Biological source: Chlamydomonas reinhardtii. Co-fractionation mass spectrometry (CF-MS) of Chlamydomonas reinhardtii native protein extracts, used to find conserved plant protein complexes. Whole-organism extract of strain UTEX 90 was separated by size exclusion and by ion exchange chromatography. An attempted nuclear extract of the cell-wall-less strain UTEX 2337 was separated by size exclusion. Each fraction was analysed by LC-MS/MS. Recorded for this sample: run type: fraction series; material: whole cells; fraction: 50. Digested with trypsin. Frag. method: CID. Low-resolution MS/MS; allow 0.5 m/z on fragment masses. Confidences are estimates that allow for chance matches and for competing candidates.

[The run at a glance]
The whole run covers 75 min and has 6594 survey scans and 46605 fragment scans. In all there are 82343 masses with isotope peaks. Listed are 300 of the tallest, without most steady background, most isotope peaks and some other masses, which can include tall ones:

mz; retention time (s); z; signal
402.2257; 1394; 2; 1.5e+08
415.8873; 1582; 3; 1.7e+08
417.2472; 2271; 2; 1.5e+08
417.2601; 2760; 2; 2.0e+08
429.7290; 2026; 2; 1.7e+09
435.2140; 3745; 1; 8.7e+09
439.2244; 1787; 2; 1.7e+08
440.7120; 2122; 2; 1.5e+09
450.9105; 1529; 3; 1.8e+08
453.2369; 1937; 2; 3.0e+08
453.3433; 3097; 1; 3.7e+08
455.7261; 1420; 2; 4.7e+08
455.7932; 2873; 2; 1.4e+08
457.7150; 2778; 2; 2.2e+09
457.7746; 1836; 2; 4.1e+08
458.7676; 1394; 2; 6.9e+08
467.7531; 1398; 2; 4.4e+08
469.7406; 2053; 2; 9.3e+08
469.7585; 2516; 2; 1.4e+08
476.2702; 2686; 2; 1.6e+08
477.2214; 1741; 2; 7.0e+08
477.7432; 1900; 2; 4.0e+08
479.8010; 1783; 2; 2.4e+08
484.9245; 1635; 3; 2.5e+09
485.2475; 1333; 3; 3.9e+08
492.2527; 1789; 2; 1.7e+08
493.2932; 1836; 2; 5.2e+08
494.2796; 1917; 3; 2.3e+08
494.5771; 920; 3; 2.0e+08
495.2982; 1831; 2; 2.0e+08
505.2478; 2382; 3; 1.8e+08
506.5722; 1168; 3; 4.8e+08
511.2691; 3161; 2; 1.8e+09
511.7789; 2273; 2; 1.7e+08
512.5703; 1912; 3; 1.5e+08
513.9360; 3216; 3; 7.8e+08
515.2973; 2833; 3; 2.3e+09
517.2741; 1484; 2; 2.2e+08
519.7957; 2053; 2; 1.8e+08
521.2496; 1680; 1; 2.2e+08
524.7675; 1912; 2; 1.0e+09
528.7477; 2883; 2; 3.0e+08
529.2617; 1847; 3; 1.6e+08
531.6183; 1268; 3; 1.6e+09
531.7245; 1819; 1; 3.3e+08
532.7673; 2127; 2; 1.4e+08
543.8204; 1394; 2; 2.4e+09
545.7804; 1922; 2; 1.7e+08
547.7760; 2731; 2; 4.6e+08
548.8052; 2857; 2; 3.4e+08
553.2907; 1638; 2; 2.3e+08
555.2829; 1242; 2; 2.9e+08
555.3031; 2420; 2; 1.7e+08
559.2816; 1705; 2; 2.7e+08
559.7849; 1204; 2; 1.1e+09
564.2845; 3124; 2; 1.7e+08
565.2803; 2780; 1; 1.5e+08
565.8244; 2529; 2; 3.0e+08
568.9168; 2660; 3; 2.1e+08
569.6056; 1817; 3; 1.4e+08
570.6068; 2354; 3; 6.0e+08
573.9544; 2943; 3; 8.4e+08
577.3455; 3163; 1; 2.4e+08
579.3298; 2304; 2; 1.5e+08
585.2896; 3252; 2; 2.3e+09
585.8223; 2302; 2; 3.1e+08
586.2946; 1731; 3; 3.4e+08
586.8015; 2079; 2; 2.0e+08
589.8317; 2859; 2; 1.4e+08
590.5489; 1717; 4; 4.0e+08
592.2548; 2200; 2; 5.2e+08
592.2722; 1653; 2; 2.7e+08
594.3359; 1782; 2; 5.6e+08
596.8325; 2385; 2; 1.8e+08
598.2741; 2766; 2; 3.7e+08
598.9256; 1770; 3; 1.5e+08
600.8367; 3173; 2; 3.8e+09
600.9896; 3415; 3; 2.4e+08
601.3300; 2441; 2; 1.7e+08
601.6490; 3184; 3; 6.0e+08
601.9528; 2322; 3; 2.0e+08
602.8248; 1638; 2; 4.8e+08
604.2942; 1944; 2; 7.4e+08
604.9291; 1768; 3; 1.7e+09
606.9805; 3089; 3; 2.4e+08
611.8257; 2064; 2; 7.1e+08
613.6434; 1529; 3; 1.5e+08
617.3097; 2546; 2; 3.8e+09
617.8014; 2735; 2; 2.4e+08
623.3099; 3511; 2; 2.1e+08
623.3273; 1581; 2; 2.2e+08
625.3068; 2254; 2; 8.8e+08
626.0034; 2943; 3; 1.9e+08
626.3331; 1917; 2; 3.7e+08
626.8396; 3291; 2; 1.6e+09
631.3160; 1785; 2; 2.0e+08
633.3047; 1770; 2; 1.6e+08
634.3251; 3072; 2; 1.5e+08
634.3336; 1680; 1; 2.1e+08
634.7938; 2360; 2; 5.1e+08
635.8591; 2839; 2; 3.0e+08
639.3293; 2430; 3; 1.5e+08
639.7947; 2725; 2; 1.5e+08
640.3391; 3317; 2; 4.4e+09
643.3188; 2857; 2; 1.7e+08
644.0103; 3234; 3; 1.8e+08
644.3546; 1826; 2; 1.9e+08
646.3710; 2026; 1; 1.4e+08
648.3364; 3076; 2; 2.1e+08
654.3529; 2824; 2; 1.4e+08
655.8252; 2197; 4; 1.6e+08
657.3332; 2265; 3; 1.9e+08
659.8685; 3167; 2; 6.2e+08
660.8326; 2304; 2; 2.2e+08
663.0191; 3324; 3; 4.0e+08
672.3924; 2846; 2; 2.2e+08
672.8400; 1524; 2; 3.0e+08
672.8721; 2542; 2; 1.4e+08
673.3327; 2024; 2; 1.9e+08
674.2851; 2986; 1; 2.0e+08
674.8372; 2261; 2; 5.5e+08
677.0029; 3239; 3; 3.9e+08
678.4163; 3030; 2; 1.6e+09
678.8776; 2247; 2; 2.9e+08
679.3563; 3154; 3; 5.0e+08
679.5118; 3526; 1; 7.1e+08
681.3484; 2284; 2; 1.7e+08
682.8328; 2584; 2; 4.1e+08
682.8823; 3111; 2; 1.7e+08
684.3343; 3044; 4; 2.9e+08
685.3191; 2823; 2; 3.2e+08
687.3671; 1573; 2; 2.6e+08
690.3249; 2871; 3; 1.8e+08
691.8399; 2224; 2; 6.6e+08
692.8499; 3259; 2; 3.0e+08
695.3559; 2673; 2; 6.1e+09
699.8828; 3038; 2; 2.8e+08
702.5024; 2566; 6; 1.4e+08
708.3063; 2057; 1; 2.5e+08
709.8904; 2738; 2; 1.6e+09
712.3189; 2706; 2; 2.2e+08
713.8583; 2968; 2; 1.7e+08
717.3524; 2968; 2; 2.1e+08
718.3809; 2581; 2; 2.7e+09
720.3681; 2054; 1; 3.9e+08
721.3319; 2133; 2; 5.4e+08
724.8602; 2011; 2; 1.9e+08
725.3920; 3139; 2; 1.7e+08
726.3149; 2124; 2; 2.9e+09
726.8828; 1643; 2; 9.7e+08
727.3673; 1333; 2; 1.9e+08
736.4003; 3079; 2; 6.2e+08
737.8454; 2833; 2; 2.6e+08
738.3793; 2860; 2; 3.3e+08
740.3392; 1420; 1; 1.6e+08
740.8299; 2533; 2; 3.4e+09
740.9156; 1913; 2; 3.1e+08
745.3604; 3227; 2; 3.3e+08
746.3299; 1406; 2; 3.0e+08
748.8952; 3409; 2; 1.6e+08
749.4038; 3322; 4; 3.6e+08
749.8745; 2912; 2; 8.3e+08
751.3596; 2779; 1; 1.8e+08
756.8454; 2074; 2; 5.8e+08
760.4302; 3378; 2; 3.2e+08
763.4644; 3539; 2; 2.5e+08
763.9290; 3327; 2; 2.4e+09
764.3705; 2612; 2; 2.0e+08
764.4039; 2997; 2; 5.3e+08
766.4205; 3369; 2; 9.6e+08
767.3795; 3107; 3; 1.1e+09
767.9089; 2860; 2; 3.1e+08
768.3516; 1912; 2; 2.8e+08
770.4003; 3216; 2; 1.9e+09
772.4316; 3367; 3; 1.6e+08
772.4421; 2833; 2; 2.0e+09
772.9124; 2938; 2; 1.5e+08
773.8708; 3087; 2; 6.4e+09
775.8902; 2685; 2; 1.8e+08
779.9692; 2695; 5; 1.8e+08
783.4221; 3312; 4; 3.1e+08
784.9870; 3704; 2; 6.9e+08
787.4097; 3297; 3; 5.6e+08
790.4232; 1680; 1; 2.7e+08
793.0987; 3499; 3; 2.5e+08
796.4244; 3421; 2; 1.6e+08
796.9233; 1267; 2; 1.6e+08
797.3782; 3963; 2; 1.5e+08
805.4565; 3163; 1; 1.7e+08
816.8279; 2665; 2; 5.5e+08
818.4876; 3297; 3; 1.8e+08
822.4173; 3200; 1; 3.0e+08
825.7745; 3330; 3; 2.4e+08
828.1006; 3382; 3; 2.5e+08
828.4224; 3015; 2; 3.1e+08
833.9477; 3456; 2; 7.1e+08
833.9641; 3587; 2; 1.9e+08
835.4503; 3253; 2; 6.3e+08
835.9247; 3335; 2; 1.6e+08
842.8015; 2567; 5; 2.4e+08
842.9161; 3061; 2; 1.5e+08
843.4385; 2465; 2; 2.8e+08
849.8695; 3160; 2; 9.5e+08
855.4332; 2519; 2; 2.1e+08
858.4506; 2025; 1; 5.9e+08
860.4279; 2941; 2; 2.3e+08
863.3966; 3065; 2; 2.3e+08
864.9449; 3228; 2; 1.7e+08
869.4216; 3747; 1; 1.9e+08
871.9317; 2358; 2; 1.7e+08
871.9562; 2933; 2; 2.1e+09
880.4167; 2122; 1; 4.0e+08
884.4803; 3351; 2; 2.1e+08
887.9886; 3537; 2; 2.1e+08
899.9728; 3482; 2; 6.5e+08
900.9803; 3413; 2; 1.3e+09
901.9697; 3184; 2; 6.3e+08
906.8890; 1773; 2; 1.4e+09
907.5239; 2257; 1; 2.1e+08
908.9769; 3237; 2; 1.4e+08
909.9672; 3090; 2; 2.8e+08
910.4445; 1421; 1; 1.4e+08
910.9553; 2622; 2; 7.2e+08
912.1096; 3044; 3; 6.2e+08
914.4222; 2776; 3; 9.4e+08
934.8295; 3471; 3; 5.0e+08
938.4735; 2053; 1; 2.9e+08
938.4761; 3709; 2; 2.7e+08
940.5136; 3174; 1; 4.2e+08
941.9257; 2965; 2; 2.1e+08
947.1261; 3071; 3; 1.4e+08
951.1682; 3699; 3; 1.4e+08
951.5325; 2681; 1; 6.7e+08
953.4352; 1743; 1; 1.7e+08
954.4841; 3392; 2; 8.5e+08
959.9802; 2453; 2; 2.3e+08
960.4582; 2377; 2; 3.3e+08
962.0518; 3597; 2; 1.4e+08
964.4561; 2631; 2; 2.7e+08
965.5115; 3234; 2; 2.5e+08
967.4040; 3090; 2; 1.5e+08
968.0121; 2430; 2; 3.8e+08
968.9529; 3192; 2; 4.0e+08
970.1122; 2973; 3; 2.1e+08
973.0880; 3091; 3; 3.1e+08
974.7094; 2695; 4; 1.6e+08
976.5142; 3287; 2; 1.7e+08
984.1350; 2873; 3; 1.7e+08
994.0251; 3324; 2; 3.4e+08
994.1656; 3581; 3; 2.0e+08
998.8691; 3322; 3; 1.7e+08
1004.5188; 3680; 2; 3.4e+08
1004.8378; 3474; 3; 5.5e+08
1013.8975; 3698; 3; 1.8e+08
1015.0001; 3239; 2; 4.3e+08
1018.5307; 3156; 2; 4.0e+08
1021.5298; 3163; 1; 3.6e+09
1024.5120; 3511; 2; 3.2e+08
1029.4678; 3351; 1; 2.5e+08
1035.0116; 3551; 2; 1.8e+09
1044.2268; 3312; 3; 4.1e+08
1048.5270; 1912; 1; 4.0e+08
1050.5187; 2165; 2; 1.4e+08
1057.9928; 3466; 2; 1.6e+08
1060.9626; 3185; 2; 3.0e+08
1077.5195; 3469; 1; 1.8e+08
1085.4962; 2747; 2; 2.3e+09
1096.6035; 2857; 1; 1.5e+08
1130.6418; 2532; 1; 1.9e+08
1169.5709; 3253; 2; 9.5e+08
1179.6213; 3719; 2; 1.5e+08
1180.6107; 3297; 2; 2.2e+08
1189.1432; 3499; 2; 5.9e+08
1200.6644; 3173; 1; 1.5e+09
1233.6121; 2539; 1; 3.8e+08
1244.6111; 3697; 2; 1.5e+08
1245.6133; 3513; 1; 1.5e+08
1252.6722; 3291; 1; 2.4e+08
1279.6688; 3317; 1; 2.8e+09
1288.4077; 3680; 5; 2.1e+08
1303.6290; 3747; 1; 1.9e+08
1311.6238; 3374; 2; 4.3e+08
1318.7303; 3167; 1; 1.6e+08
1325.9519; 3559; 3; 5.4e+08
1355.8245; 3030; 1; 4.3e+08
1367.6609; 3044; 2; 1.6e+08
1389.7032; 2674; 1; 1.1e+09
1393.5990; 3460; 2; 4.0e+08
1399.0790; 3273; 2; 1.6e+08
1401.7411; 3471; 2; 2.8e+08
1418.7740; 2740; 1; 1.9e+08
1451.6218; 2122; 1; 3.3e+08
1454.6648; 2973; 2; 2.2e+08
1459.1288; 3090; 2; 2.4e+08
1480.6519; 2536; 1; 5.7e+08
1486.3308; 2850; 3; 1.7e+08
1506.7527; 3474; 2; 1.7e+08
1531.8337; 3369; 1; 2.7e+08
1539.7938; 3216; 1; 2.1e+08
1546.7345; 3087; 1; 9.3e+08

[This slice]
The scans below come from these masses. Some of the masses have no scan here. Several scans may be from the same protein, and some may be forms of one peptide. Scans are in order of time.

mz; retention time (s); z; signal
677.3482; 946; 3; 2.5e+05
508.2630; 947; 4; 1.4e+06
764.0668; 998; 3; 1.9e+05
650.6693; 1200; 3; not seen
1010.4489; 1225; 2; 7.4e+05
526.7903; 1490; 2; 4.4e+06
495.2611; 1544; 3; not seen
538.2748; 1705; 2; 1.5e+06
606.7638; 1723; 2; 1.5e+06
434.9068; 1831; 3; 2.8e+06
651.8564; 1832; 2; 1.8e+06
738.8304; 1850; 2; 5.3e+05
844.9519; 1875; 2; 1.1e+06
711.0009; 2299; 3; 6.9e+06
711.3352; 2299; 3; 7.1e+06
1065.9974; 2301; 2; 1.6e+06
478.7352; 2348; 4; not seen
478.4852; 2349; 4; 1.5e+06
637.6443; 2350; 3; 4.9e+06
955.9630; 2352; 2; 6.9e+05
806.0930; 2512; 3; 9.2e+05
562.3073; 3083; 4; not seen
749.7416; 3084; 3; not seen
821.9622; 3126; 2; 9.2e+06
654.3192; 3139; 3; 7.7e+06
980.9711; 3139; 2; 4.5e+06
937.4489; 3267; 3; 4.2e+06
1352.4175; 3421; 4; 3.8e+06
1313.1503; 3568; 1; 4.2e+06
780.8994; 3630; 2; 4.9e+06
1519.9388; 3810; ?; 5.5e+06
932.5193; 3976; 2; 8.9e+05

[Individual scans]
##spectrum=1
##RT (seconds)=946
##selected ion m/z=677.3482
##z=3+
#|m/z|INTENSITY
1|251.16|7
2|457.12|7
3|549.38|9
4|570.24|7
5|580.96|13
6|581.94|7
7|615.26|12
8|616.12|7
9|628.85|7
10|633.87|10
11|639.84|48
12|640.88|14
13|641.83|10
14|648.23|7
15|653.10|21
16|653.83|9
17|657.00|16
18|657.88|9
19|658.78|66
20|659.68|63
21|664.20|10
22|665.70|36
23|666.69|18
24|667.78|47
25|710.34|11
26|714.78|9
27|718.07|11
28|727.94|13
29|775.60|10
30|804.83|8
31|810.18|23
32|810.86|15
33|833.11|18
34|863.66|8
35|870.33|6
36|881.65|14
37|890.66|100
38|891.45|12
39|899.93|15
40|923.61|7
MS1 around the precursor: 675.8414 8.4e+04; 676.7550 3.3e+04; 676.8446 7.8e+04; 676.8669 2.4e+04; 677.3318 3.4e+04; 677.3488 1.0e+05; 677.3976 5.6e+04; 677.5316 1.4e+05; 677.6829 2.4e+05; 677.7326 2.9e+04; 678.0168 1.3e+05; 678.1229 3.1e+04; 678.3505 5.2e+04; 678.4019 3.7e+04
Suggested sequence: LHDDDEVRKPGPTPPATGK
Match probability: 90%
Assignments: 251.16 b2, 570.24 y6, 628.85 b18+++, 639.84 y18+++, 653.83 y13++, 718.07 y14++, 775.60 y15++, 833.11 y16++, 863.66 b16++, 881.65 y17-H2O++, 890.66 y17++

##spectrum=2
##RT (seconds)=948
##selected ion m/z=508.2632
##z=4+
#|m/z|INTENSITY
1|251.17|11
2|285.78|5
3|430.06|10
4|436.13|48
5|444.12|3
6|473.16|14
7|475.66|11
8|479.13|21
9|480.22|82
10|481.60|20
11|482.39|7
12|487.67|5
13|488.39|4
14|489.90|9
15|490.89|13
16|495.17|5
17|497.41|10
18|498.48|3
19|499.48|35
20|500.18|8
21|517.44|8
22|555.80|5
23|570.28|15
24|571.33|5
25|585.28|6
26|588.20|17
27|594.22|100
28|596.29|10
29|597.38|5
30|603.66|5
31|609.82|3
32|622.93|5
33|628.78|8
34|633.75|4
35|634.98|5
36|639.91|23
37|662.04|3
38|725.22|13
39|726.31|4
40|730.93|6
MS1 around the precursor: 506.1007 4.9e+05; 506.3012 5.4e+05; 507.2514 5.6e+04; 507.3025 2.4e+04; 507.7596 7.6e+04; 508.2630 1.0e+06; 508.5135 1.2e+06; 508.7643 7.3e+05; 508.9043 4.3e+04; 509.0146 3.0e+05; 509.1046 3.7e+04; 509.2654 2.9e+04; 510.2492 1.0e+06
Same neutral mass as scan 1, at another charge and at about the same time. Recurring here: scan 1's b2, b18+++, y6 and y18+++.
Suggested sequence: LHDDDEVRKPGPTPPATGK
Match probability: 99%
Assignments: 251.17 b2, 285.78 y6++, 436.13 y13+++, 473.16 y5, 479.13 y14+++, 490.89 b8++, 570.28 y6, 571.33 y6 13C, 594.22 y17+++ or b10-H2O++, 596.29 b5, 597.38 b5 13C, 628.78 b18+++, 639.91 y18+++, 725.22 b6, 726.31 b6 13C, 730.93 b13++

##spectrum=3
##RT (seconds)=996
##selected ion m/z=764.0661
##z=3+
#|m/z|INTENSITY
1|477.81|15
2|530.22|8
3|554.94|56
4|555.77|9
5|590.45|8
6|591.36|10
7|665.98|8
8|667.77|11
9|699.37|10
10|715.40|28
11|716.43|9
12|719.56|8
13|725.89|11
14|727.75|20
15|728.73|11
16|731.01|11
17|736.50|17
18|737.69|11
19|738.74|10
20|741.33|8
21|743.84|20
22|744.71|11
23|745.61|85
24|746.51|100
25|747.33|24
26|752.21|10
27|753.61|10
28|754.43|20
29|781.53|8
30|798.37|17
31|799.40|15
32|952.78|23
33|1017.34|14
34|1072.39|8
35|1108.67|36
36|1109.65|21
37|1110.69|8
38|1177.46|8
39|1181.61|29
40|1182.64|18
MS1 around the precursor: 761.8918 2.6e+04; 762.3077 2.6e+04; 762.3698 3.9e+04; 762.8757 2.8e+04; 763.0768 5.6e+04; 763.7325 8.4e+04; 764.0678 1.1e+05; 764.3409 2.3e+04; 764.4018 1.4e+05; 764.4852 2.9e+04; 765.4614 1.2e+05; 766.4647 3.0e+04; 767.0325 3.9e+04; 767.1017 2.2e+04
Suggested sequence: KQEPVTDPSQAPGPAAGKPAASGK picked at isotope +1
Match probability: 90%
Assignments: 477.81 y11++, 530.22 y6, 554.94 y13++, 590.45 y14++, 591.36 b11++, 715.40 y8, 716.43 y8 13C, 746.51 y17++, 781.53 b7-NH3, 798.37 b7, 952.78 y21++, 1017.34 y22++, 1072.39 b23++ or y23-H2O++, 1108.67 y13, 1109.65 y13 13C, 1181.61 b11, 1182.64 b11 13C

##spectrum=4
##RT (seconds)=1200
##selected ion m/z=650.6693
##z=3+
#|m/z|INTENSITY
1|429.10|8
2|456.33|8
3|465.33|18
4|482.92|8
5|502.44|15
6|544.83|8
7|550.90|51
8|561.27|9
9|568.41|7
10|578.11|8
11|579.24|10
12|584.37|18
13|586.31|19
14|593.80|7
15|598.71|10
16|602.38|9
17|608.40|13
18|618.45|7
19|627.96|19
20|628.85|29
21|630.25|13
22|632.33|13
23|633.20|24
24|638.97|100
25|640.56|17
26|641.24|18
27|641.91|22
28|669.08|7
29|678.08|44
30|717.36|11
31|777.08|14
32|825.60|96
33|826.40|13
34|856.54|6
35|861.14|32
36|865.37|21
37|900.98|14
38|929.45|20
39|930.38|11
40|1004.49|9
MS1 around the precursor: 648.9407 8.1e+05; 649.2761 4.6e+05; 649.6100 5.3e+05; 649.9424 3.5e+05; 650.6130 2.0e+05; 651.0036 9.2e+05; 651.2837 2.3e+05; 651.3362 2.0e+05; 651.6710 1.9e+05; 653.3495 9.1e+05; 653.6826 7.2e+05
Suggested sequence: QTAPPTPAKEPDSGTVTPR
Match probability: 99%
Assignments: 456.33 y9-H2O++, 465.33 y9++, 502.44 b10-H2O++, 550.90 y16+++ or b11-H2O++, 579.24 b6-NH3, 593.80 y11++, 608.40 b12-H2O++ or y18+++, 630.25 y6, 678.08 y13++, 717.36 y7, 777.08 y15++, 825.60 y16++, 861.14 y17++, 929.45 y9, 930.38 y9 13C

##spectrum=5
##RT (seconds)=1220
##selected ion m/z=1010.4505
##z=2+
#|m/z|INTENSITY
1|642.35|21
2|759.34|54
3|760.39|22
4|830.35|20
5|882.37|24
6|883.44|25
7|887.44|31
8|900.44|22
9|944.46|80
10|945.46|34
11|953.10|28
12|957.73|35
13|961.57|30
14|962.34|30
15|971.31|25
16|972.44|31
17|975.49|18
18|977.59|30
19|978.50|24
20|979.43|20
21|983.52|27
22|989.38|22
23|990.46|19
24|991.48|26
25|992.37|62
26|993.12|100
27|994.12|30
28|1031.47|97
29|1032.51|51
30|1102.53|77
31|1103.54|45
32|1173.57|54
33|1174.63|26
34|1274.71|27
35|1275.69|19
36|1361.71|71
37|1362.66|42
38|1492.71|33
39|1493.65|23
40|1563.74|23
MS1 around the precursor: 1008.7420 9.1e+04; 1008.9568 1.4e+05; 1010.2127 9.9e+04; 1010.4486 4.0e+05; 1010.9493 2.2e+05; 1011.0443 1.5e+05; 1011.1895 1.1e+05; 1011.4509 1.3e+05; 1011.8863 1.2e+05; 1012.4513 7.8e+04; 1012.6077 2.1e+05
Suggested sequence: EAANAAMSTAASGGAGGGGGGGANR
Match probability: 99%
Assignments: 642.35 b7-NH3, 759.34 y10, 760.39 y10 13C, 830.35 b9-NH3 or y11, 887.44 y12, 900.44 b10-H2O, 944.46 y13, 945.46 y13 13C, 972.44 b11-NH3, 989.38 b11, 1031.47 y14, 1032.51 y14 13C, 1102.53 y15, 1103.54 y15 13C, 1173.57 y16, 1174.63 y16 13C, 1274.71 y17, 1275.69 y17 13C, 1361.71 y18, 1362.66 y18 13C, 1492.71 y19, 1493.65 y19 13C, 1563.74 y20

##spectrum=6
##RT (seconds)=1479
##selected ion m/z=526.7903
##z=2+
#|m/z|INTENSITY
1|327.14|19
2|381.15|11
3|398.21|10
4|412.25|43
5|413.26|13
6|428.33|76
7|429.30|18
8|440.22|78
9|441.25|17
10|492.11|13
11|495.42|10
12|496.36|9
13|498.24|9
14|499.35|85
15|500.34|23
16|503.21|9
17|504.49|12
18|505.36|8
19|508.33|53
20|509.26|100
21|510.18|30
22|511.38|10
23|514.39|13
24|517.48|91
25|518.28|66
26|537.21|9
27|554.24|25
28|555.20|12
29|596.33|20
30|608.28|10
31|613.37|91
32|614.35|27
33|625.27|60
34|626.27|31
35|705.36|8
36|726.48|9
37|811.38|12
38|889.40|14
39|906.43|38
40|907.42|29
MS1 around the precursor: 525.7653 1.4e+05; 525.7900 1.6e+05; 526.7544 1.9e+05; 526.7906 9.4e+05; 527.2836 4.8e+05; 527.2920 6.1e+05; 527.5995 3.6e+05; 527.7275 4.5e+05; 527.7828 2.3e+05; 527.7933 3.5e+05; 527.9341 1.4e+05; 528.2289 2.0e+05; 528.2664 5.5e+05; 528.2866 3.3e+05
Suggested sequence: unassigned

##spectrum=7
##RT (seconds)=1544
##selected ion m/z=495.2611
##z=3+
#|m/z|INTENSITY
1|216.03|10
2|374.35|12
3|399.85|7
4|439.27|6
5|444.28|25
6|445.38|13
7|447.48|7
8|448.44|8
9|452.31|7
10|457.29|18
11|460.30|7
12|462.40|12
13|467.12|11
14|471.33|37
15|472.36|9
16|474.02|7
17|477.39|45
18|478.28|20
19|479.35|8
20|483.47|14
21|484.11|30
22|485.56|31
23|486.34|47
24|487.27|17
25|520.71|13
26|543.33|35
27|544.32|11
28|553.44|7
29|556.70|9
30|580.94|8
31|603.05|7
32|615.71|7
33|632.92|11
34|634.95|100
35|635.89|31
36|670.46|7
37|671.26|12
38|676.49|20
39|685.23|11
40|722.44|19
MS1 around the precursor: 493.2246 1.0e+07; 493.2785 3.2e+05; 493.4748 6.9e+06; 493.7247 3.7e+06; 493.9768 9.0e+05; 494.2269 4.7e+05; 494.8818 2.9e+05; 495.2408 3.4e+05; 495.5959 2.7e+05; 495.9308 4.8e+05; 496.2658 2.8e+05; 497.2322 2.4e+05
Suggested sequence: SQGVDHM[Oxidation]AVVGVIR
Match probability: 90%
Assignments: 216.03 b2, 444.28 y4, 462.40 b9-H2O++, 471.33 b9++, 520.71 b10++, 543.33 y5, 544.32 y5 13C, 556.70 y10++, 634.95 y12++

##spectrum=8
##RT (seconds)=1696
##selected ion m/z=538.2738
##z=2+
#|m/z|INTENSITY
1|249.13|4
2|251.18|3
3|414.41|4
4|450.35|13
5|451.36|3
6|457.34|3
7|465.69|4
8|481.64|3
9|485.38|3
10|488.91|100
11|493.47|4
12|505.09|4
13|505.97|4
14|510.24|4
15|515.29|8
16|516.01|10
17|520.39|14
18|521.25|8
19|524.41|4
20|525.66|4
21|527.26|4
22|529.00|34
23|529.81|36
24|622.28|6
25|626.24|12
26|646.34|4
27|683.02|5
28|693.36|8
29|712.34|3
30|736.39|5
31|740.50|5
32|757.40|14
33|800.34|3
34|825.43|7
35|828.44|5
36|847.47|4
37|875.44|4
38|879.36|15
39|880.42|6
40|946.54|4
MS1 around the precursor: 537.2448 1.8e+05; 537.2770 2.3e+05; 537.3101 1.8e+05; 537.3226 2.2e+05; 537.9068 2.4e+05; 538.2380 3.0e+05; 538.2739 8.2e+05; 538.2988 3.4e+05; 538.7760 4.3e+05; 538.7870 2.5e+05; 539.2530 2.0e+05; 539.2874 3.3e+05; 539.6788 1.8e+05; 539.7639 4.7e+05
Suggested sequence: VPGEAGDVGFK
Match probability: 99%
Assignments: 450.35 y4, 451.36 y4 13C, 488.91 y10++, 529.00 precursor-H2O++, 622.28 y6, 626.24 b7, 693.36 y7, 879.36 y9, 880.42 y9 13C

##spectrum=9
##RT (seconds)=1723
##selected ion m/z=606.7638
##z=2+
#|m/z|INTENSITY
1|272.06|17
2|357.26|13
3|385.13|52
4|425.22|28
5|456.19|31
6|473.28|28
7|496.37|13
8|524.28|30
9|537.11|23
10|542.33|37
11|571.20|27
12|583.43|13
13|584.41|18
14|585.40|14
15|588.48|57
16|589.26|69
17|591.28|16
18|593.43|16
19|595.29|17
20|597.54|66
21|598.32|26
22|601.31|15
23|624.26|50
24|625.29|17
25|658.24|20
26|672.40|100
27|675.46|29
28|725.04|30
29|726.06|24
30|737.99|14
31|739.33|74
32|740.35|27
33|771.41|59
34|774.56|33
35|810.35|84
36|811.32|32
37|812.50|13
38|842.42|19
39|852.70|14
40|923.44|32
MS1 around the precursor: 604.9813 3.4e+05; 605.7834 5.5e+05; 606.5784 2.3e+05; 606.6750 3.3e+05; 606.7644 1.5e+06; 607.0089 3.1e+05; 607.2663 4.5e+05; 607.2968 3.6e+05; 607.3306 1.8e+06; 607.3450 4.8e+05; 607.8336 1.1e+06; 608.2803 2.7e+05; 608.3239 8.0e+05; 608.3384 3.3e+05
Suggested sequence: EC[Carbamidomethyl]IADSGDFAK
Match probability: 99%
Assignments: 272.06 b2-H2O, 385.13 b3-H2O, 456.19 b4-H2O, 537.11 y5, 542.33 y10++, 571.20 b5-H2O, 589.26 b5, 597.54 precursor-H2O++, 624.26 y6, 625.29 y6 13C, 658.24 b6-H2O, 739.33 y7, 740.35 y7 13C, 810.35 y8, 811.32 y8 13C, 923.44 y9

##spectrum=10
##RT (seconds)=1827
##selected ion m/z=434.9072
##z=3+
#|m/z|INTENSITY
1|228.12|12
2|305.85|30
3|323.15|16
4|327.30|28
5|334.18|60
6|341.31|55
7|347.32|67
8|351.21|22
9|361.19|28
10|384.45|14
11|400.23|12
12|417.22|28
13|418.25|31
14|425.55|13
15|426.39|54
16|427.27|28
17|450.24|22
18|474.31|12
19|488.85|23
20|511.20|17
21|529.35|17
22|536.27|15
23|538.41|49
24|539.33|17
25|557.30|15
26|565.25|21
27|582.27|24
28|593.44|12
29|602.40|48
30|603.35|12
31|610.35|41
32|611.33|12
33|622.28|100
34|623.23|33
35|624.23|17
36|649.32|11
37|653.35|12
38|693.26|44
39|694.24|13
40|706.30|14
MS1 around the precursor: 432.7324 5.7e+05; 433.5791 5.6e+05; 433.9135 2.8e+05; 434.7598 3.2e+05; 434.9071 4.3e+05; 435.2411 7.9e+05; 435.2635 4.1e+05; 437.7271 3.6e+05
Compared with scan 8, this peptide measures about 227.17 Da heavier. Recurring here: that scan's y4, y6, y7 and y10++.
Suggested sequence: VKVPGEAGDVGFK
Match probability: 99%
Assignments: 228.12 b2, 305.85 b6++, 327.30 b3, 334.18 y3-NH3, 341.31 b7++, 347.32 y7++, 351.21 y3, 418.25 b9-H2O++, 450.24 y4, 488.85 y10++, 538.41 y11++, 565.25 y5, 602.40 y12++, 610.35 b6, 611.33 b6 13C, 622.28 y6, 623.23 y6 13C, 693.26 y7, 694.24 y7 13C

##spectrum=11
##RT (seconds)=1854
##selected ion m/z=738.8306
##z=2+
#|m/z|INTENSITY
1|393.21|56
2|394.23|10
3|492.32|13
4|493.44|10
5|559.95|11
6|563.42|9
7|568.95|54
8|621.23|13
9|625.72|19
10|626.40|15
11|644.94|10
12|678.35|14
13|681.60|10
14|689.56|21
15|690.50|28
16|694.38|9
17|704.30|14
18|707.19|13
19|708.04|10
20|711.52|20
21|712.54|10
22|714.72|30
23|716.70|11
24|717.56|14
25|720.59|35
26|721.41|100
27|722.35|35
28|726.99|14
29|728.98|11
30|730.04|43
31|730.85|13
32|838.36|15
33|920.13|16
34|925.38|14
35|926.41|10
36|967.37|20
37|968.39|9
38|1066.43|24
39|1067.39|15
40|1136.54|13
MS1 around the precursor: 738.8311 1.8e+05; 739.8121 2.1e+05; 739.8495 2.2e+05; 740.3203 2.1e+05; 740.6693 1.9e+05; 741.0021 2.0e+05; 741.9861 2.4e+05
Suggested sequence: EPNPNSC[Carbamidomethyl]DAVFAR
Match probability: 99%
Assignments: 393.21 y3, 394.23 y3 13C, 492.32 y4, 563.42 y5, 568.95 y10++, 621.23 b6-H2O, 625.72 y11++, 678.35 y6, 730.04 precursor-H2O++, 838.36 y7, 925.38 y8, 926.41 y8 13C, 967.37 b9-H2O, 968.39 b9-H2O 13C, 1066.43 b10-H2O, 1136.54 y10

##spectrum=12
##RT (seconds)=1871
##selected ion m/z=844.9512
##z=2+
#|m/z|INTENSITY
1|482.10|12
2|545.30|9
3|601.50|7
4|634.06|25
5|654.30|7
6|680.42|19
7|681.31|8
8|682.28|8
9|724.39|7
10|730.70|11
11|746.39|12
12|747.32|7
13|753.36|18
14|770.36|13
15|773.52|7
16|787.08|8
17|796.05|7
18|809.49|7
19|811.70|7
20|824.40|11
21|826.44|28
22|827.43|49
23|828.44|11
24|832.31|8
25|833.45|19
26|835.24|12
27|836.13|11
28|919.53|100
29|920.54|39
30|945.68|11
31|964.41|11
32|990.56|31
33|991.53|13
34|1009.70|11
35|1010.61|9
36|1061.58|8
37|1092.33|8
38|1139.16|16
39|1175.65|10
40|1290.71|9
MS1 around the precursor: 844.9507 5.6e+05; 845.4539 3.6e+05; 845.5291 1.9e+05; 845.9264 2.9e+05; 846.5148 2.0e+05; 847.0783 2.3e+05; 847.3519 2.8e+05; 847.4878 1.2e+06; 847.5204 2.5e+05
Suggested sequence: LDAVDNAAPAAPLHSVK
Match probability: 90%
Assignments: 680.42 y6, 753.36 b8-NH3, 770.36 b8, 919.53 y9, 920.54 y9 13C, 990.56 y10, 1061.58 y11, 1175.65 y12, 1290.71 y13

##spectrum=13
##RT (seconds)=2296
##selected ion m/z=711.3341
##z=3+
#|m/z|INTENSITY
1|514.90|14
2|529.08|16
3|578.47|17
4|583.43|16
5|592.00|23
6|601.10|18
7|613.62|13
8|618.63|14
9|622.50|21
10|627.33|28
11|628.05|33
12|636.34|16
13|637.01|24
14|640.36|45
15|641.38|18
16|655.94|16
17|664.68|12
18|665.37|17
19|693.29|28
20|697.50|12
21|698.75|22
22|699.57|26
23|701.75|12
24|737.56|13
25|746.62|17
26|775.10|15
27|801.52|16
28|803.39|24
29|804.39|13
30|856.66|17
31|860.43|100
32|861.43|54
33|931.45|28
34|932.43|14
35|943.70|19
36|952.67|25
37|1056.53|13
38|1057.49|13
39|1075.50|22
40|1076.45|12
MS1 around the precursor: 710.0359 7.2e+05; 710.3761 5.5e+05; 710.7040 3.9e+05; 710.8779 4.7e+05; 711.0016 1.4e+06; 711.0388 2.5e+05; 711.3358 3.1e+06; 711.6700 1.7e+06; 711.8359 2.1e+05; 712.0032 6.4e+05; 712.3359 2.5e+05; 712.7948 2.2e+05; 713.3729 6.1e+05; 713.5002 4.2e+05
Suggested sequence: VQSVHEVGGYGSAGYGYSWK picked at isotope +1
Match probability: 90%
Assignments: 583.43 y4, 592.00 b12-H2O++, 601.10 b12++, 627.33 b13-H2O++, 636.34 b13++, 640.36 y5, 641.38 y5 13C, 655.94 b14-H2O++, 737.56 b15-H2O++, 746.62 b15++, 775.10 b16++, 803.39 y6, 804.39 y6 13C, 856.66 b17++, 860.43 y7, 861.43 y7 13C, 931.45 y8, 932.43 y8 13C, 952.67 y18++, 1056.53 b10, 1075.50 y10, 1076.45 y10 13C

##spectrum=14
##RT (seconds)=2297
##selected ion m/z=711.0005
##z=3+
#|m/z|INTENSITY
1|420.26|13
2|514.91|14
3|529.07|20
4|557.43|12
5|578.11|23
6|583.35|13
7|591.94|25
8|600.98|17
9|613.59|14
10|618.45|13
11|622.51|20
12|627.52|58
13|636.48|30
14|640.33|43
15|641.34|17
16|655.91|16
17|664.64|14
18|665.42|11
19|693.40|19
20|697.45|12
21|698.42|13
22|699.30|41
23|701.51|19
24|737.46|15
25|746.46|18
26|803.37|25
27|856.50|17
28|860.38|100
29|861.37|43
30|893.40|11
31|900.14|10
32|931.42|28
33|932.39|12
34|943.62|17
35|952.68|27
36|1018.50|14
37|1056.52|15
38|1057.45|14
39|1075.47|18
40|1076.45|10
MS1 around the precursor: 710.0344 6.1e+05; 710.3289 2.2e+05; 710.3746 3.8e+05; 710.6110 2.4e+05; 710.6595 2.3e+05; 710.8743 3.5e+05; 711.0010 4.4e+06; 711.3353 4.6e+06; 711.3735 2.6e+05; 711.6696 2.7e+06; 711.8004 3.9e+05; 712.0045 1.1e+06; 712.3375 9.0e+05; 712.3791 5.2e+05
Suggested sequence: VQSVHEVGGYGSAGYGYSWK
Match probability: 99%
Assignments: 420.26 y3, 557.43 b11++, 583.35 y4, 591.94 b12-H2O++, 600.98 b12++, 627.52 b13-H2O++, 636.48 b13++, 640.33 y5, 641.34 y5 13C, 655.91 b14-H2O++, 737.46 b15-H2O++, 746.46 b15++, 803.37 y6, 856.50 b17++, 860.38 y7, 861.37 y7 13C, 893.40 b9, 900.14 b18++ or y17-H2O++, 931.42 y8, 932.39 y8 13C, 952.68 y18++, 1018.50 y9, 1056.52 b10, 1075.47 y10, 1076.45 y10 13C

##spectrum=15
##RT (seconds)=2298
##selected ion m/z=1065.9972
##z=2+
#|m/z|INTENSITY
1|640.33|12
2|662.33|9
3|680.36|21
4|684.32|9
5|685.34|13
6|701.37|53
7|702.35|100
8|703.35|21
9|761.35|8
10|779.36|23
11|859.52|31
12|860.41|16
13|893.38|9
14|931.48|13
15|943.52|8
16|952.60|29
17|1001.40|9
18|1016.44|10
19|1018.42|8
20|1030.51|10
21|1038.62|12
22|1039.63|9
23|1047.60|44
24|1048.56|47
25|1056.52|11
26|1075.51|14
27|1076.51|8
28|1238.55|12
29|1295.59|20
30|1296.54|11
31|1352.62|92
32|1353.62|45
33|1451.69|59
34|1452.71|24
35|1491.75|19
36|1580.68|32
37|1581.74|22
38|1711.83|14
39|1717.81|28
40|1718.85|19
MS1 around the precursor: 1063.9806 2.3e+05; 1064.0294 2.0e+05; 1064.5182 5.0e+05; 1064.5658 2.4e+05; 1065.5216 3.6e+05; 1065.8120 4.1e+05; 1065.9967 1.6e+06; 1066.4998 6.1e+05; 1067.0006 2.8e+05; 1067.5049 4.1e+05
The same neutral mass as scan 14, at another charge and at about the same time. Shared peaks include that scan's b9, b10, y5, y7, y8, y9, y10 and y18++.
Suggested sequence: VQSVHEVGGYGSAGYGYSWK
Match probability: 99%
Assignments: 640.33 y5, 662.33 b6-H2O, 680.36 b6, 761.35 b7-H2O, 779.36 b7, 859.52 y16++, 860.41 y7, 893.38 b9, 931.48 y8, 943.52 y18-H2O++, 952.60 y18++, 1001.40 y9-NH3, 1016.44 y19++, 1018.42 y9, 1038.62 b10-H2O, 1039.63 b10-H2O 13C, 1056.52 b10, 1075.51 y10, 1076.51 y10 13C, 1238.55 y11, 1295.59 y12, 1296.54 y12 13C, 1352.62 y13, 1353.62 y13 13C, 1451.69 y14, 1452.71 y14 13C, 1491.75 b15, 1580.68 y15, 1581.74 y15 13C, 1711.83 b17, 1717.81 y16, 1718.85 y16 13C

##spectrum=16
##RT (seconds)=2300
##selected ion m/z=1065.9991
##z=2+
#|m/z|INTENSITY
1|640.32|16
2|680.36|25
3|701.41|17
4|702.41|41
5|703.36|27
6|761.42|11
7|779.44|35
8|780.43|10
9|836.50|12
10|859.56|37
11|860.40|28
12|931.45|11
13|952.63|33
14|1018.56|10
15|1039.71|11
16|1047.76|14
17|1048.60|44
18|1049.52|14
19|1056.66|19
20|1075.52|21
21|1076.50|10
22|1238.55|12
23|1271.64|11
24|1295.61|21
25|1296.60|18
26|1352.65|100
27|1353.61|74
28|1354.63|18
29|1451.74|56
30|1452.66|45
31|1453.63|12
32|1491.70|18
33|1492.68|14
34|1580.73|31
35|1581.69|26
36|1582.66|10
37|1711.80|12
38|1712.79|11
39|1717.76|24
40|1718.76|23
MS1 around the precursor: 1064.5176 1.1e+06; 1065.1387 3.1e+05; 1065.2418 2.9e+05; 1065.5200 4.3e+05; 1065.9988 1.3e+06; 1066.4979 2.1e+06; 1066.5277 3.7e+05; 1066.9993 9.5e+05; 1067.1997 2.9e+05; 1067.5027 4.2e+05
Same precursor as scan 15 and at about the same time. Recurring here: scan 15's y11, y12, y13, y14, y15, y16, y16++ and y18++.
Suggested sequence: VQSVHEVGGYGSAGYGYSWK
Match probability: 99%
Assignments: 640.32 y5, 680.36 b6, 761.42 b7-H2O, 779.44 b7, 780.43 b7 13C, 836.50 b8, 859.56 y16++, 860.40 y7, 931.45 y8, 952.63 y18++, 1018.56 y9, 1056.66 b10, 1075.52 y10, 1076.50 y10 13C, 1238.55 y11, 1271.64 b13, 1295.61 y12, 1296.60 y12 13C, 1352.65 y13, 1353.61 y13 13C, 1451.74 y14, 1452.66 y14 13C, 1491.70 b15, 1492.68 b15 13C, 1580.73 y15, 1581.69 y15 13C, 1711.80 b17, 1712.79 b17 13C, 1717.76 y16, 1718.76 y16 13C

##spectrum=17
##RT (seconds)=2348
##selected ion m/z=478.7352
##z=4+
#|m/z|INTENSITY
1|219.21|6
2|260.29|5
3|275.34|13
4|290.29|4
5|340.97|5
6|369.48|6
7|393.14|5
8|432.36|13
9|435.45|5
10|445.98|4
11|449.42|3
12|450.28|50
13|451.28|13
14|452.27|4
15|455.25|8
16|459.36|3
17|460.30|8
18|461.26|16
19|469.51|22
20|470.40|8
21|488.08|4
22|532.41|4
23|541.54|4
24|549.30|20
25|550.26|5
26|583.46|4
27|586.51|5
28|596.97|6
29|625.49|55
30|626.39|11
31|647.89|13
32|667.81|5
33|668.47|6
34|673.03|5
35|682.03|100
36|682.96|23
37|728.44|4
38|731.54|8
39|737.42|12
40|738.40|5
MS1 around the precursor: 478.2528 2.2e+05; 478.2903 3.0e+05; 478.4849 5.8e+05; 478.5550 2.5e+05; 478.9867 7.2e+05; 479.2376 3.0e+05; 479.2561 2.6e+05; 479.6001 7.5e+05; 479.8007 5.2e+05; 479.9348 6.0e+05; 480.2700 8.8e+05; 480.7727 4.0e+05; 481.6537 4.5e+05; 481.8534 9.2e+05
Suggested sequence: THLAEFHQVEGLVC[Carbamidomethyl]DR picked at isotope +1
Match probability: 85%
Assignments: 275.34 y4++, 290.29 y2, 450.28 y3, 451.28 y3 13C, 549.30 y4, 550.26 y4 13C, 596.97 b10++, 625.49 b11++, 682.03 b12++, 731.54 b13++

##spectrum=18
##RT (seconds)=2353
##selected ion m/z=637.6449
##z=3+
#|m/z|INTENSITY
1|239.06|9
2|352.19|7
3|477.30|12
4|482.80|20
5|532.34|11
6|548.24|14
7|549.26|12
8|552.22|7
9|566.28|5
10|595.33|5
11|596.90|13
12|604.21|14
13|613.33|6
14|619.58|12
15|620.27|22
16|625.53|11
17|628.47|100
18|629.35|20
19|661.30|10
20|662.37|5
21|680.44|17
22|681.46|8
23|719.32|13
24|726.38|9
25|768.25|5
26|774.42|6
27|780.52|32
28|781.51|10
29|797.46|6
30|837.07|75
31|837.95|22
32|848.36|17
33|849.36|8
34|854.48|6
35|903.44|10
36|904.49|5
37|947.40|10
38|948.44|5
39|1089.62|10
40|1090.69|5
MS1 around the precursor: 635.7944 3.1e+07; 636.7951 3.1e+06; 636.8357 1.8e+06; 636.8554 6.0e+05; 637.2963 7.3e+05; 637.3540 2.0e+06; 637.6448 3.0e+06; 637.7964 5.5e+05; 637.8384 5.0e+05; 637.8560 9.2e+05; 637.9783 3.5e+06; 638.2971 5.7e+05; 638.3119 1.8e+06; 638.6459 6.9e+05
Suggested sequence: THLAEFHQVEGLVC[Carbamidomethyl]DR
Match probability: 99%
Assignments: 239.06 b2, 352.19 b3, 482.80 b8++, 532.34 b9++, 549.26 y4, 552.22 b5, 596.90 b10++, 604.21 y15+++, 625.53 b11++, 680.44 y11++, 719.32 y6, 780.52 y13++, 837.07 y14++, 848.36 y7, 849.36 y7 13C, 947.40 y8, 948.44 y8 13C

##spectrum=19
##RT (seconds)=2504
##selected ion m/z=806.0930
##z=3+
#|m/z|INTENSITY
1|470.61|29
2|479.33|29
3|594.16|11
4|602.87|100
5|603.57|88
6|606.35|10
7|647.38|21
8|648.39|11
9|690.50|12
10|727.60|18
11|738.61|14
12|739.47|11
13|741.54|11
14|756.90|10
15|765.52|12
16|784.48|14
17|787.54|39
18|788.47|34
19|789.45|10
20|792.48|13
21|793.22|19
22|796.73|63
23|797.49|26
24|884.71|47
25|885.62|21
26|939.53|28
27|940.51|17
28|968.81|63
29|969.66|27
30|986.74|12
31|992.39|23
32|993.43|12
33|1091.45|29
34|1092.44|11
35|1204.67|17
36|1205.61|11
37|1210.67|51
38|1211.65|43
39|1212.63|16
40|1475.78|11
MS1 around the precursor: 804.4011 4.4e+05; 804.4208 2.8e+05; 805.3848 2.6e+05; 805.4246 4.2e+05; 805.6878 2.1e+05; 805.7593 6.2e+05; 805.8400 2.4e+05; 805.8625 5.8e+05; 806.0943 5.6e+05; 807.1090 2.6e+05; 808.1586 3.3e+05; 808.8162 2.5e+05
Suggested sequence: GAPPGVPAPPGPSQPPAPGTQLGPGGR picked at isotope +2
Match probability: 60%
Assignments: 479.33 b6, 602.87 y13++, 647.38 b8, 648.39 b8 13C, 738.61 b17++, 787.54 y17++, 884.71 y19++, 939.53 y10, 940.51 y10 13C, 968.81 y21++, 986.74 b22++, 1204.67 y13, 1205.61 y13 13C, 1210.67 b14, 1211.65 b14 13C, 1475.78 b17

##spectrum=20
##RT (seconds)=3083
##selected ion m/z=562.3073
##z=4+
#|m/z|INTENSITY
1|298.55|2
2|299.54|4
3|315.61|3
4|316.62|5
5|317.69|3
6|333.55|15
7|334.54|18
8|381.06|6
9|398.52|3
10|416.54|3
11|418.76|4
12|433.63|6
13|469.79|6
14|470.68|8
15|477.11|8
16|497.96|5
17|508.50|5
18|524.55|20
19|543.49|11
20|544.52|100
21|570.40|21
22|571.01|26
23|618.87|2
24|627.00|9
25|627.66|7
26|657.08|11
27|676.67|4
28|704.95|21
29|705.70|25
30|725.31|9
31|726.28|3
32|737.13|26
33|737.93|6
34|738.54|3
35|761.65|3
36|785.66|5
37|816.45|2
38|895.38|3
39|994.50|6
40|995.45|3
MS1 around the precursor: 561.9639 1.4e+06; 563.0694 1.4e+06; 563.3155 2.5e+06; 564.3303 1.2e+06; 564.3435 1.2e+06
Suggested sequence: DYNFNALGVLPAGGHLHPLLK
Match probability: 90%
Assignments: 570.40 y11++, 627.00 y12++, 676.67 y13++, 704.95 y14++, 725.31 b6, 726.28 b6 13C, 761.65 y15++, 895.38 b8, 994.50 b9, 995.45 b9 13C

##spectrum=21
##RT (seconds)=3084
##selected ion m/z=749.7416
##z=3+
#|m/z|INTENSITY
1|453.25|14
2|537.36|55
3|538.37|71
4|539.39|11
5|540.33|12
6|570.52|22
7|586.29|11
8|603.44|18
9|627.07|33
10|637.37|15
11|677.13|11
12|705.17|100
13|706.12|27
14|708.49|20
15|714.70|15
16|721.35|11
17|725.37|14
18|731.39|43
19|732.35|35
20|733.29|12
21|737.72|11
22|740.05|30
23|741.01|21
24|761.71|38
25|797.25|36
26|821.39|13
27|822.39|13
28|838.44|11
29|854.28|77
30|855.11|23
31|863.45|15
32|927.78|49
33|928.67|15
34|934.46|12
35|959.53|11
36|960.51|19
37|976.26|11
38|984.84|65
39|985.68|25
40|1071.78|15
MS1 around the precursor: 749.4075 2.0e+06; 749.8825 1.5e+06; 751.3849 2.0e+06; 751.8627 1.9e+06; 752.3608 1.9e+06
Suggested sequence: DYNFNALGVLPAGGHLHPLLK picked at isotope +1
Match probability: 90%
Assignments: 453.25 y4-NH3, 540.33 b4, 570.52 y11++, 627.07 y12++, 705.17 y14++, 725.37 b6, 761.71 y15++, 797.25 y16++, 821.39 b7-NH3, 838.44 b7, 854.28 y17++, 927.78 y18++, 984.84 y19++

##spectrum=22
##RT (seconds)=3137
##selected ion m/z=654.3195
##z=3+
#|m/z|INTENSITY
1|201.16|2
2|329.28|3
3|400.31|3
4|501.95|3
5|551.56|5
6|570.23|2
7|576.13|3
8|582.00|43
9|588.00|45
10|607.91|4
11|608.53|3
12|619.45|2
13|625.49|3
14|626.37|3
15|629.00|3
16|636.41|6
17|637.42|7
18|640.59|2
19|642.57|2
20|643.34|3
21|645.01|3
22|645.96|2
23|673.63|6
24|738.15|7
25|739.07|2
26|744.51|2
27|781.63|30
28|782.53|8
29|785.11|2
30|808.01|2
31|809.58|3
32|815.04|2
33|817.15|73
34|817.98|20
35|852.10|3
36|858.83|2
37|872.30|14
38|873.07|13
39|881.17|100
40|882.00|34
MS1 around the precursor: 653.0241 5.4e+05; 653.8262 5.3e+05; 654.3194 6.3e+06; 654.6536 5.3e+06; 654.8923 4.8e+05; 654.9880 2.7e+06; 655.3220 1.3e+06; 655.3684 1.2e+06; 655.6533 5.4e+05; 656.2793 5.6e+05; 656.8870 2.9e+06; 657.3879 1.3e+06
Suggested sequence: SLQASEMIVAEDIDHFR
Match probability: 99%
Assignments: 201.16 b2, 329.28 b3, 400.31 b4, 501.95 y8++, 551.56 y9++, 588.00 y15+++, 607.91 y10++, 625.49 y16+++, 673.63 y11++, 738.15 y12++, 781.63 y13++, 817.15 y14++, 872.30 y15-H2O++ or y15-NH3++, 881.17 y15++

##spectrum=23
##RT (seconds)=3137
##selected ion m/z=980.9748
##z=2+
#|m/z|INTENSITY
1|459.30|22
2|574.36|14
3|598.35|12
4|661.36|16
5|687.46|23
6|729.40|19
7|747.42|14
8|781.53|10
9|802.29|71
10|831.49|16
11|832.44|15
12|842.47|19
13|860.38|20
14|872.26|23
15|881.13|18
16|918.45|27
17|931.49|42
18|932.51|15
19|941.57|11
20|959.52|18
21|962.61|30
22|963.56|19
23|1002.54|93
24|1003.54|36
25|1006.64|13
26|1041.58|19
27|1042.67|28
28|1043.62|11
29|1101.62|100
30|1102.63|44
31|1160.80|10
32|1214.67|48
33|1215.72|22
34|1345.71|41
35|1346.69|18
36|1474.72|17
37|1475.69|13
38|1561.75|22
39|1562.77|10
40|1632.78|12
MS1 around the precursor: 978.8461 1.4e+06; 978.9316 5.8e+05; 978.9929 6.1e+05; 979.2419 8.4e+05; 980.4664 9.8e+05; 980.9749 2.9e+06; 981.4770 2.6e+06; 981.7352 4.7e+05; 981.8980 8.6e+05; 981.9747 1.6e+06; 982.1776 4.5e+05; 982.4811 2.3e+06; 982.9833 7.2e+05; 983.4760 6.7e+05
Suggested sequence: SLQASEMIVAEDIDHFR
Match probability: 99%
Assignments: 459.30 y3, 574.36 y4, 598.35 b6-H2O, 687.46 y5, 729.40 b7-H2O, 747.42 b7, 781.53 y13++, 802.29 y6, 842.47 b8-H2O, 860.38 b8, 881.13 y15++, 931.49 y7, 932.51 y7 13C, 941.57 b9-H2O, 959.52 b9, 1002.54 y8, 1003.54 y8 13C, 1101.62 y9, 1102.63 y9 13C, 1214.67 y10, 1215.72 y10 13C, 1345.71 y11, 1346.69 y11 13C, 1474.72 y12, 1475.69 y12 13C, 1561.75 y13, 1562.77 y13 13C, 1632.78 y14

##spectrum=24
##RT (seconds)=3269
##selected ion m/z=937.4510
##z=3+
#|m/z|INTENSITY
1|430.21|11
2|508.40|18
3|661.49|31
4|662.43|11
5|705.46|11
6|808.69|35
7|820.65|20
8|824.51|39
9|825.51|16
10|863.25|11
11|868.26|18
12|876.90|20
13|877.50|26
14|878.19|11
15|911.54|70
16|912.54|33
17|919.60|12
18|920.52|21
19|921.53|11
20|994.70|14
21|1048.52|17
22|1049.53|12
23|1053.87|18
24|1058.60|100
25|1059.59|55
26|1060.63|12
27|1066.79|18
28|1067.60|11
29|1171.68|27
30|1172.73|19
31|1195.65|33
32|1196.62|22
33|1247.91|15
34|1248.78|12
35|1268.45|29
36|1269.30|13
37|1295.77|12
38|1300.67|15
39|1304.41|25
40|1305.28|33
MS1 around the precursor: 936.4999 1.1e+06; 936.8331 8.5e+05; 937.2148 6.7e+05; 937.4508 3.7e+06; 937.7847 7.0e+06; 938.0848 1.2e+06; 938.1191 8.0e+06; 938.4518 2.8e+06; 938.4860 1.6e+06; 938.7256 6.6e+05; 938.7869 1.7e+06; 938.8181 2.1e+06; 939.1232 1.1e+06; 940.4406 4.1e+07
Suggested sequence: FKPAFNPYTEPSMEIFSYSEQLGK
Match probability: 99%
Assignments: 661.49 y6, 662.43 y6 13C, 705.46 b6, 808.69 y14++, 820.65 b14++, 824.51 y7, 825.51 y7 13C, 876.90 b15++, 911.54 y8, 912.54 y8 13C, 1048.52 b9-H2O, 1049.53 b9-H2O 13C, 1053.87 y18++, 1058.60 y9, 1059.59 y9 13C, 1066.79 b18-H2O++ or b9, 1171.68 y10, 1172.73 y10 13C, 1195.65 b10, 1196.62 b10 13C, 1247.91 b21++, 1268.45 y22++, 1300.67 y11, 1304.41 b22++

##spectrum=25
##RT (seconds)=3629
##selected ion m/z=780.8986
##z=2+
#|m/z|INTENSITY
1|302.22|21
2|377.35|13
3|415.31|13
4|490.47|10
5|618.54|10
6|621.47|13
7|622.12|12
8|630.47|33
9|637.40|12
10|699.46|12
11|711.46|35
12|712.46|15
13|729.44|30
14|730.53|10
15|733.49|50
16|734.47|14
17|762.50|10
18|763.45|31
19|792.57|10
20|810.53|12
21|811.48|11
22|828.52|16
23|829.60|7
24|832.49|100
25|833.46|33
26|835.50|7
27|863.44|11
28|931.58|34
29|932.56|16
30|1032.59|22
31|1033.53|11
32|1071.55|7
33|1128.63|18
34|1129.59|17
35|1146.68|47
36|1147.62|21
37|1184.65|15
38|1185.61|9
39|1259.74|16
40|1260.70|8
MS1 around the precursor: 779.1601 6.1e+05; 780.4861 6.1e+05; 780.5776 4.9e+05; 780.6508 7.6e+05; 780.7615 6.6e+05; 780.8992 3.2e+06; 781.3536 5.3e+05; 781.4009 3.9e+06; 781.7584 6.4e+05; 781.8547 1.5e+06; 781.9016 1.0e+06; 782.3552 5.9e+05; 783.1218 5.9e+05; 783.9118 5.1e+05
Suggested sequence: DWINTVVDQLTEK
Match probability: 99%
Assignments: 302.22 b2, 377.35 y3, 415.31 b3, 490.47 y4, 618.54 y5, 621.47 y11-H2O++, 630.47 y11++ or b5, 711.46 b6-H2O, 712.46 b6-H2O 13C, 729.44 b6, 730.53 b6 13C, 733.49 y6, 734.47 y6 13C, 810.53 b7-H2O, 828.52 b7, 829.60 b7 13C, 832.49 y7, 833.46 y7 13C, 931.58 y8, 932.56 y8 13C, 1032.59 y9, 1033.53 y9 13C, 1071.55 b9, 1128.63 y10-H2O, 1146.68 y10, 1147.62 y10 13C, 1184.65 b10, 1185.61 b10 13C, 1259.74 y11, 1260.70 y11 13C

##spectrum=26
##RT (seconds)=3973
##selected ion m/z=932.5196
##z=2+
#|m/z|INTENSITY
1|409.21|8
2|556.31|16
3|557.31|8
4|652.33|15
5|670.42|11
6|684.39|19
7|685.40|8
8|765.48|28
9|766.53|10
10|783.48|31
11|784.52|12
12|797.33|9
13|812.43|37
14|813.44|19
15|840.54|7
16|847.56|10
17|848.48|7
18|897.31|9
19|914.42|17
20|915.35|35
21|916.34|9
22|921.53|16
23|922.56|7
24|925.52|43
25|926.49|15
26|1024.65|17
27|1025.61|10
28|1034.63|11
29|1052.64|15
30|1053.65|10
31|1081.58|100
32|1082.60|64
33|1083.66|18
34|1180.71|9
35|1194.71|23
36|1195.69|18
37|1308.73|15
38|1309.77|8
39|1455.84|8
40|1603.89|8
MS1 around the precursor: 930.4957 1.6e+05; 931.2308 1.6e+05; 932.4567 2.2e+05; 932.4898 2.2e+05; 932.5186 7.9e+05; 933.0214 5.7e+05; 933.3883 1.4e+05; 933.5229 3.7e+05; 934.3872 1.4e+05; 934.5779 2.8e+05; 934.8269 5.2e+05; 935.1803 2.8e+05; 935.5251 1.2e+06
Suggested sequence: GLTLGDLIGVLQQFFSR
Match probability: 99%
Assignments: 409.21 y3, 556.31 y4, 557.31 b6, 652.33 b7-H2O, 670.42 b7, 684.39 y5, 685.40 y5 13C, 765.48 b8-H2O, 766.53 b8-H2O 13C, 783.48 b8, 784.52 b8 13C, 812.43 y6, 813.44 y6 13C, 840.54 b9, 847.56 y15++, 921.53 b10-H2O, 925.52 y7, 926.49 y7 13C, 1024.65 y8, 1025.61 y8 13C, 1034.63 b11-H2O, 1052.64 b11, 1053.65 b11 13C, 1081.58 y9, 1082.60 y9 13C, 1180.71 b12, 1194.71 y10, 1195.69 y10 13C, 1308.73 b13, 1309.77 b13 13C, 1455.84 b14

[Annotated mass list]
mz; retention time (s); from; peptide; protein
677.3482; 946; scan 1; LHDDDEVRKPGPTPPATGK; CCR4-NOT transcription complex subunit 3 (A0A2K3DUR5)
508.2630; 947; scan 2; LHDDDEVRKPGPTPPATGK; CCR4-NOT transcription complex subunit 3 (A0A2K3DUR5)
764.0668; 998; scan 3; KQEPVTDPSQAPGPAAGKPAASGK picked at isotope +1; -
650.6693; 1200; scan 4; QTAPPTPAKEPDSGTVTPR; CCR4-NOT transcription complex subunit 3 (A0A2K3DUR5)
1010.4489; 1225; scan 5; EAANAAMSTAASGGAGGGGGGGANR; Ppc2
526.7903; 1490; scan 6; unlabelled; -
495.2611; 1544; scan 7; SQGVDHM[Oxidation]AVVGVIR; phenylalanine--tRNA ligase (A8J168)
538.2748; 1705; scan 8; VPGEAGDVGFK; phenylalanine--tRNA ligase (A8J168)
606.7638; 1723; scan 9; EC[Carbamidomethyl]IADSGDFAK; phenylalanine--tRNA ligase (A8J168)
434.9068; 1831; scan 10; VKVPGEAGDVGFK; phenylalanine--tRNA ligase (A8J168)
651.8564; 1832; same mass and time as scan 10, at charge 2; VKVPGEAGDVGFK; phenylalanine--tRNA ligase (A8J168)
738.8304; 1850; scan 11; EPNPNSC[Carbamidomethyl]DAVFAR; Ppc2
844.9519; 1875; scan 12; LDAVDNAAPAAPLHSVK; CCR4-NOT transcription complex subunit 3 (A0A2K3DUR5)
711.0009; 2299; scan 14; VQSVHEVGGYGSAGYGYSWK; phenylalanine--tRNA ligase (A8J168)
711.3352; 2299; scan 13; VQSVHEVGGYGSAGYGYSWK picked at isotope +1; phenylalanine--tRNA ligase (A8J168)
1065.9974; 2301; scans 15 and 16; VQSVHEVGGYGSAGYGYSWK; phenylalanine--tRNA ligase (A8J168)
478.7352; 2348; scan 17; THLAEFHQVEGLVC[Carbamidomethyl]DR picked at isotope +1; phenylalanine--tRNA ligase (A8J168)
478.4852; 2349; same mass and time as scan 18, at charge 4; THLAEFHQVEGLVC[Carbamidomethyl]DR; phenylalanine--tRNA ligase (A8J168)
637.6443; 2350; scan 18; THLAEFHQVEGLVC[Carbamidomethyl]DR; phenylalanine--tRNA ligase (A8J168)
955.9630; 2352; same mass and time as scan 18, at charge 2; THLAEFHQVEGLVC[Carbamidomethyl]DR; phenylalanine--tRNA ligase (A8J168)
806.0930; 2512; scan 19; GAPPGVPAPPGPSQPPAPGTQLGPGGR picked at isotope +2 (uncertain); CCR4-NOT transcription complex subunit 3 (A0A2K3DUR5), if the peptide is right
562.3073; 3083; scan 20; DYNFNALGVLPAGGHLHPLLK; phenylalanine--tRNA ligase (A8J168)
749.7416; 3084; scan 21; DYNFNALGVLPAGGHLHPLLK picked at isotope +1; phenylalanine--tRNA ligase (A8J168)
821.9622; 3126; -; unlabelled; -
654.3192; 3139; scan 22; SLQASEMIVAEDIDHFR; phenylalanine--tRNA ligase (A8J168)
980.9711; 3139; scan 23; SLQASEMIVAEDIDHFR; phenylalanine--tRNA ligase (A8J168)
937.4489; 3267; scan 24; FKPAFNPYTEPSMEIFSYSEQLGK; phenylalanine--tRNA ligase (A8J168)
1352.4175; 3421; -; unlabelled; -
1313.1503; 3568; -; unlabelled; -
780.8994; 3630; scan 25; DWINTVVDQLTEK; CCR4-NOT transcription complex subunit 3 (A0A2K3DUR5)
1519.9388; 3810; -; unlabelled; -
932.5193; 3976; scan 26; GLTLGDLIGVLQQFFSR; phenylalanine--tRNA ligase (A8J168)

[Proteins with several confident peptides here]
- Scans 1, 2, 4, 12 and 25: 4 peptides of CCR4-NOT transcription complex subunit 3 (CHLRE_04g227350v5, A0A2K3DUR5). These scans cover residues 128-140, 236-252, 294-312 and 344-362 of its 769 residues. Scan 19 may belong here too.
- Scans 5 and 11: 2 peptides of Phosphoenolpyruvate carboxylase 2 (Ppc2, Q6R2V6). These scans cover residues 117-129 and 553-577 of its 1221 residues.
- Scans 7, 8, 9, 10, 13, 14, 15, 16, 17, 18, 20, 21, 22, 23, 24 and 26: 10 peptides of phenylalanine--tRNA ligase (CHLRE_09g389430v5, A8J168). These scans cover residues 16-57, 93-105, 207-227, 297-316, 367-399 and 407-430 of its 499 residues.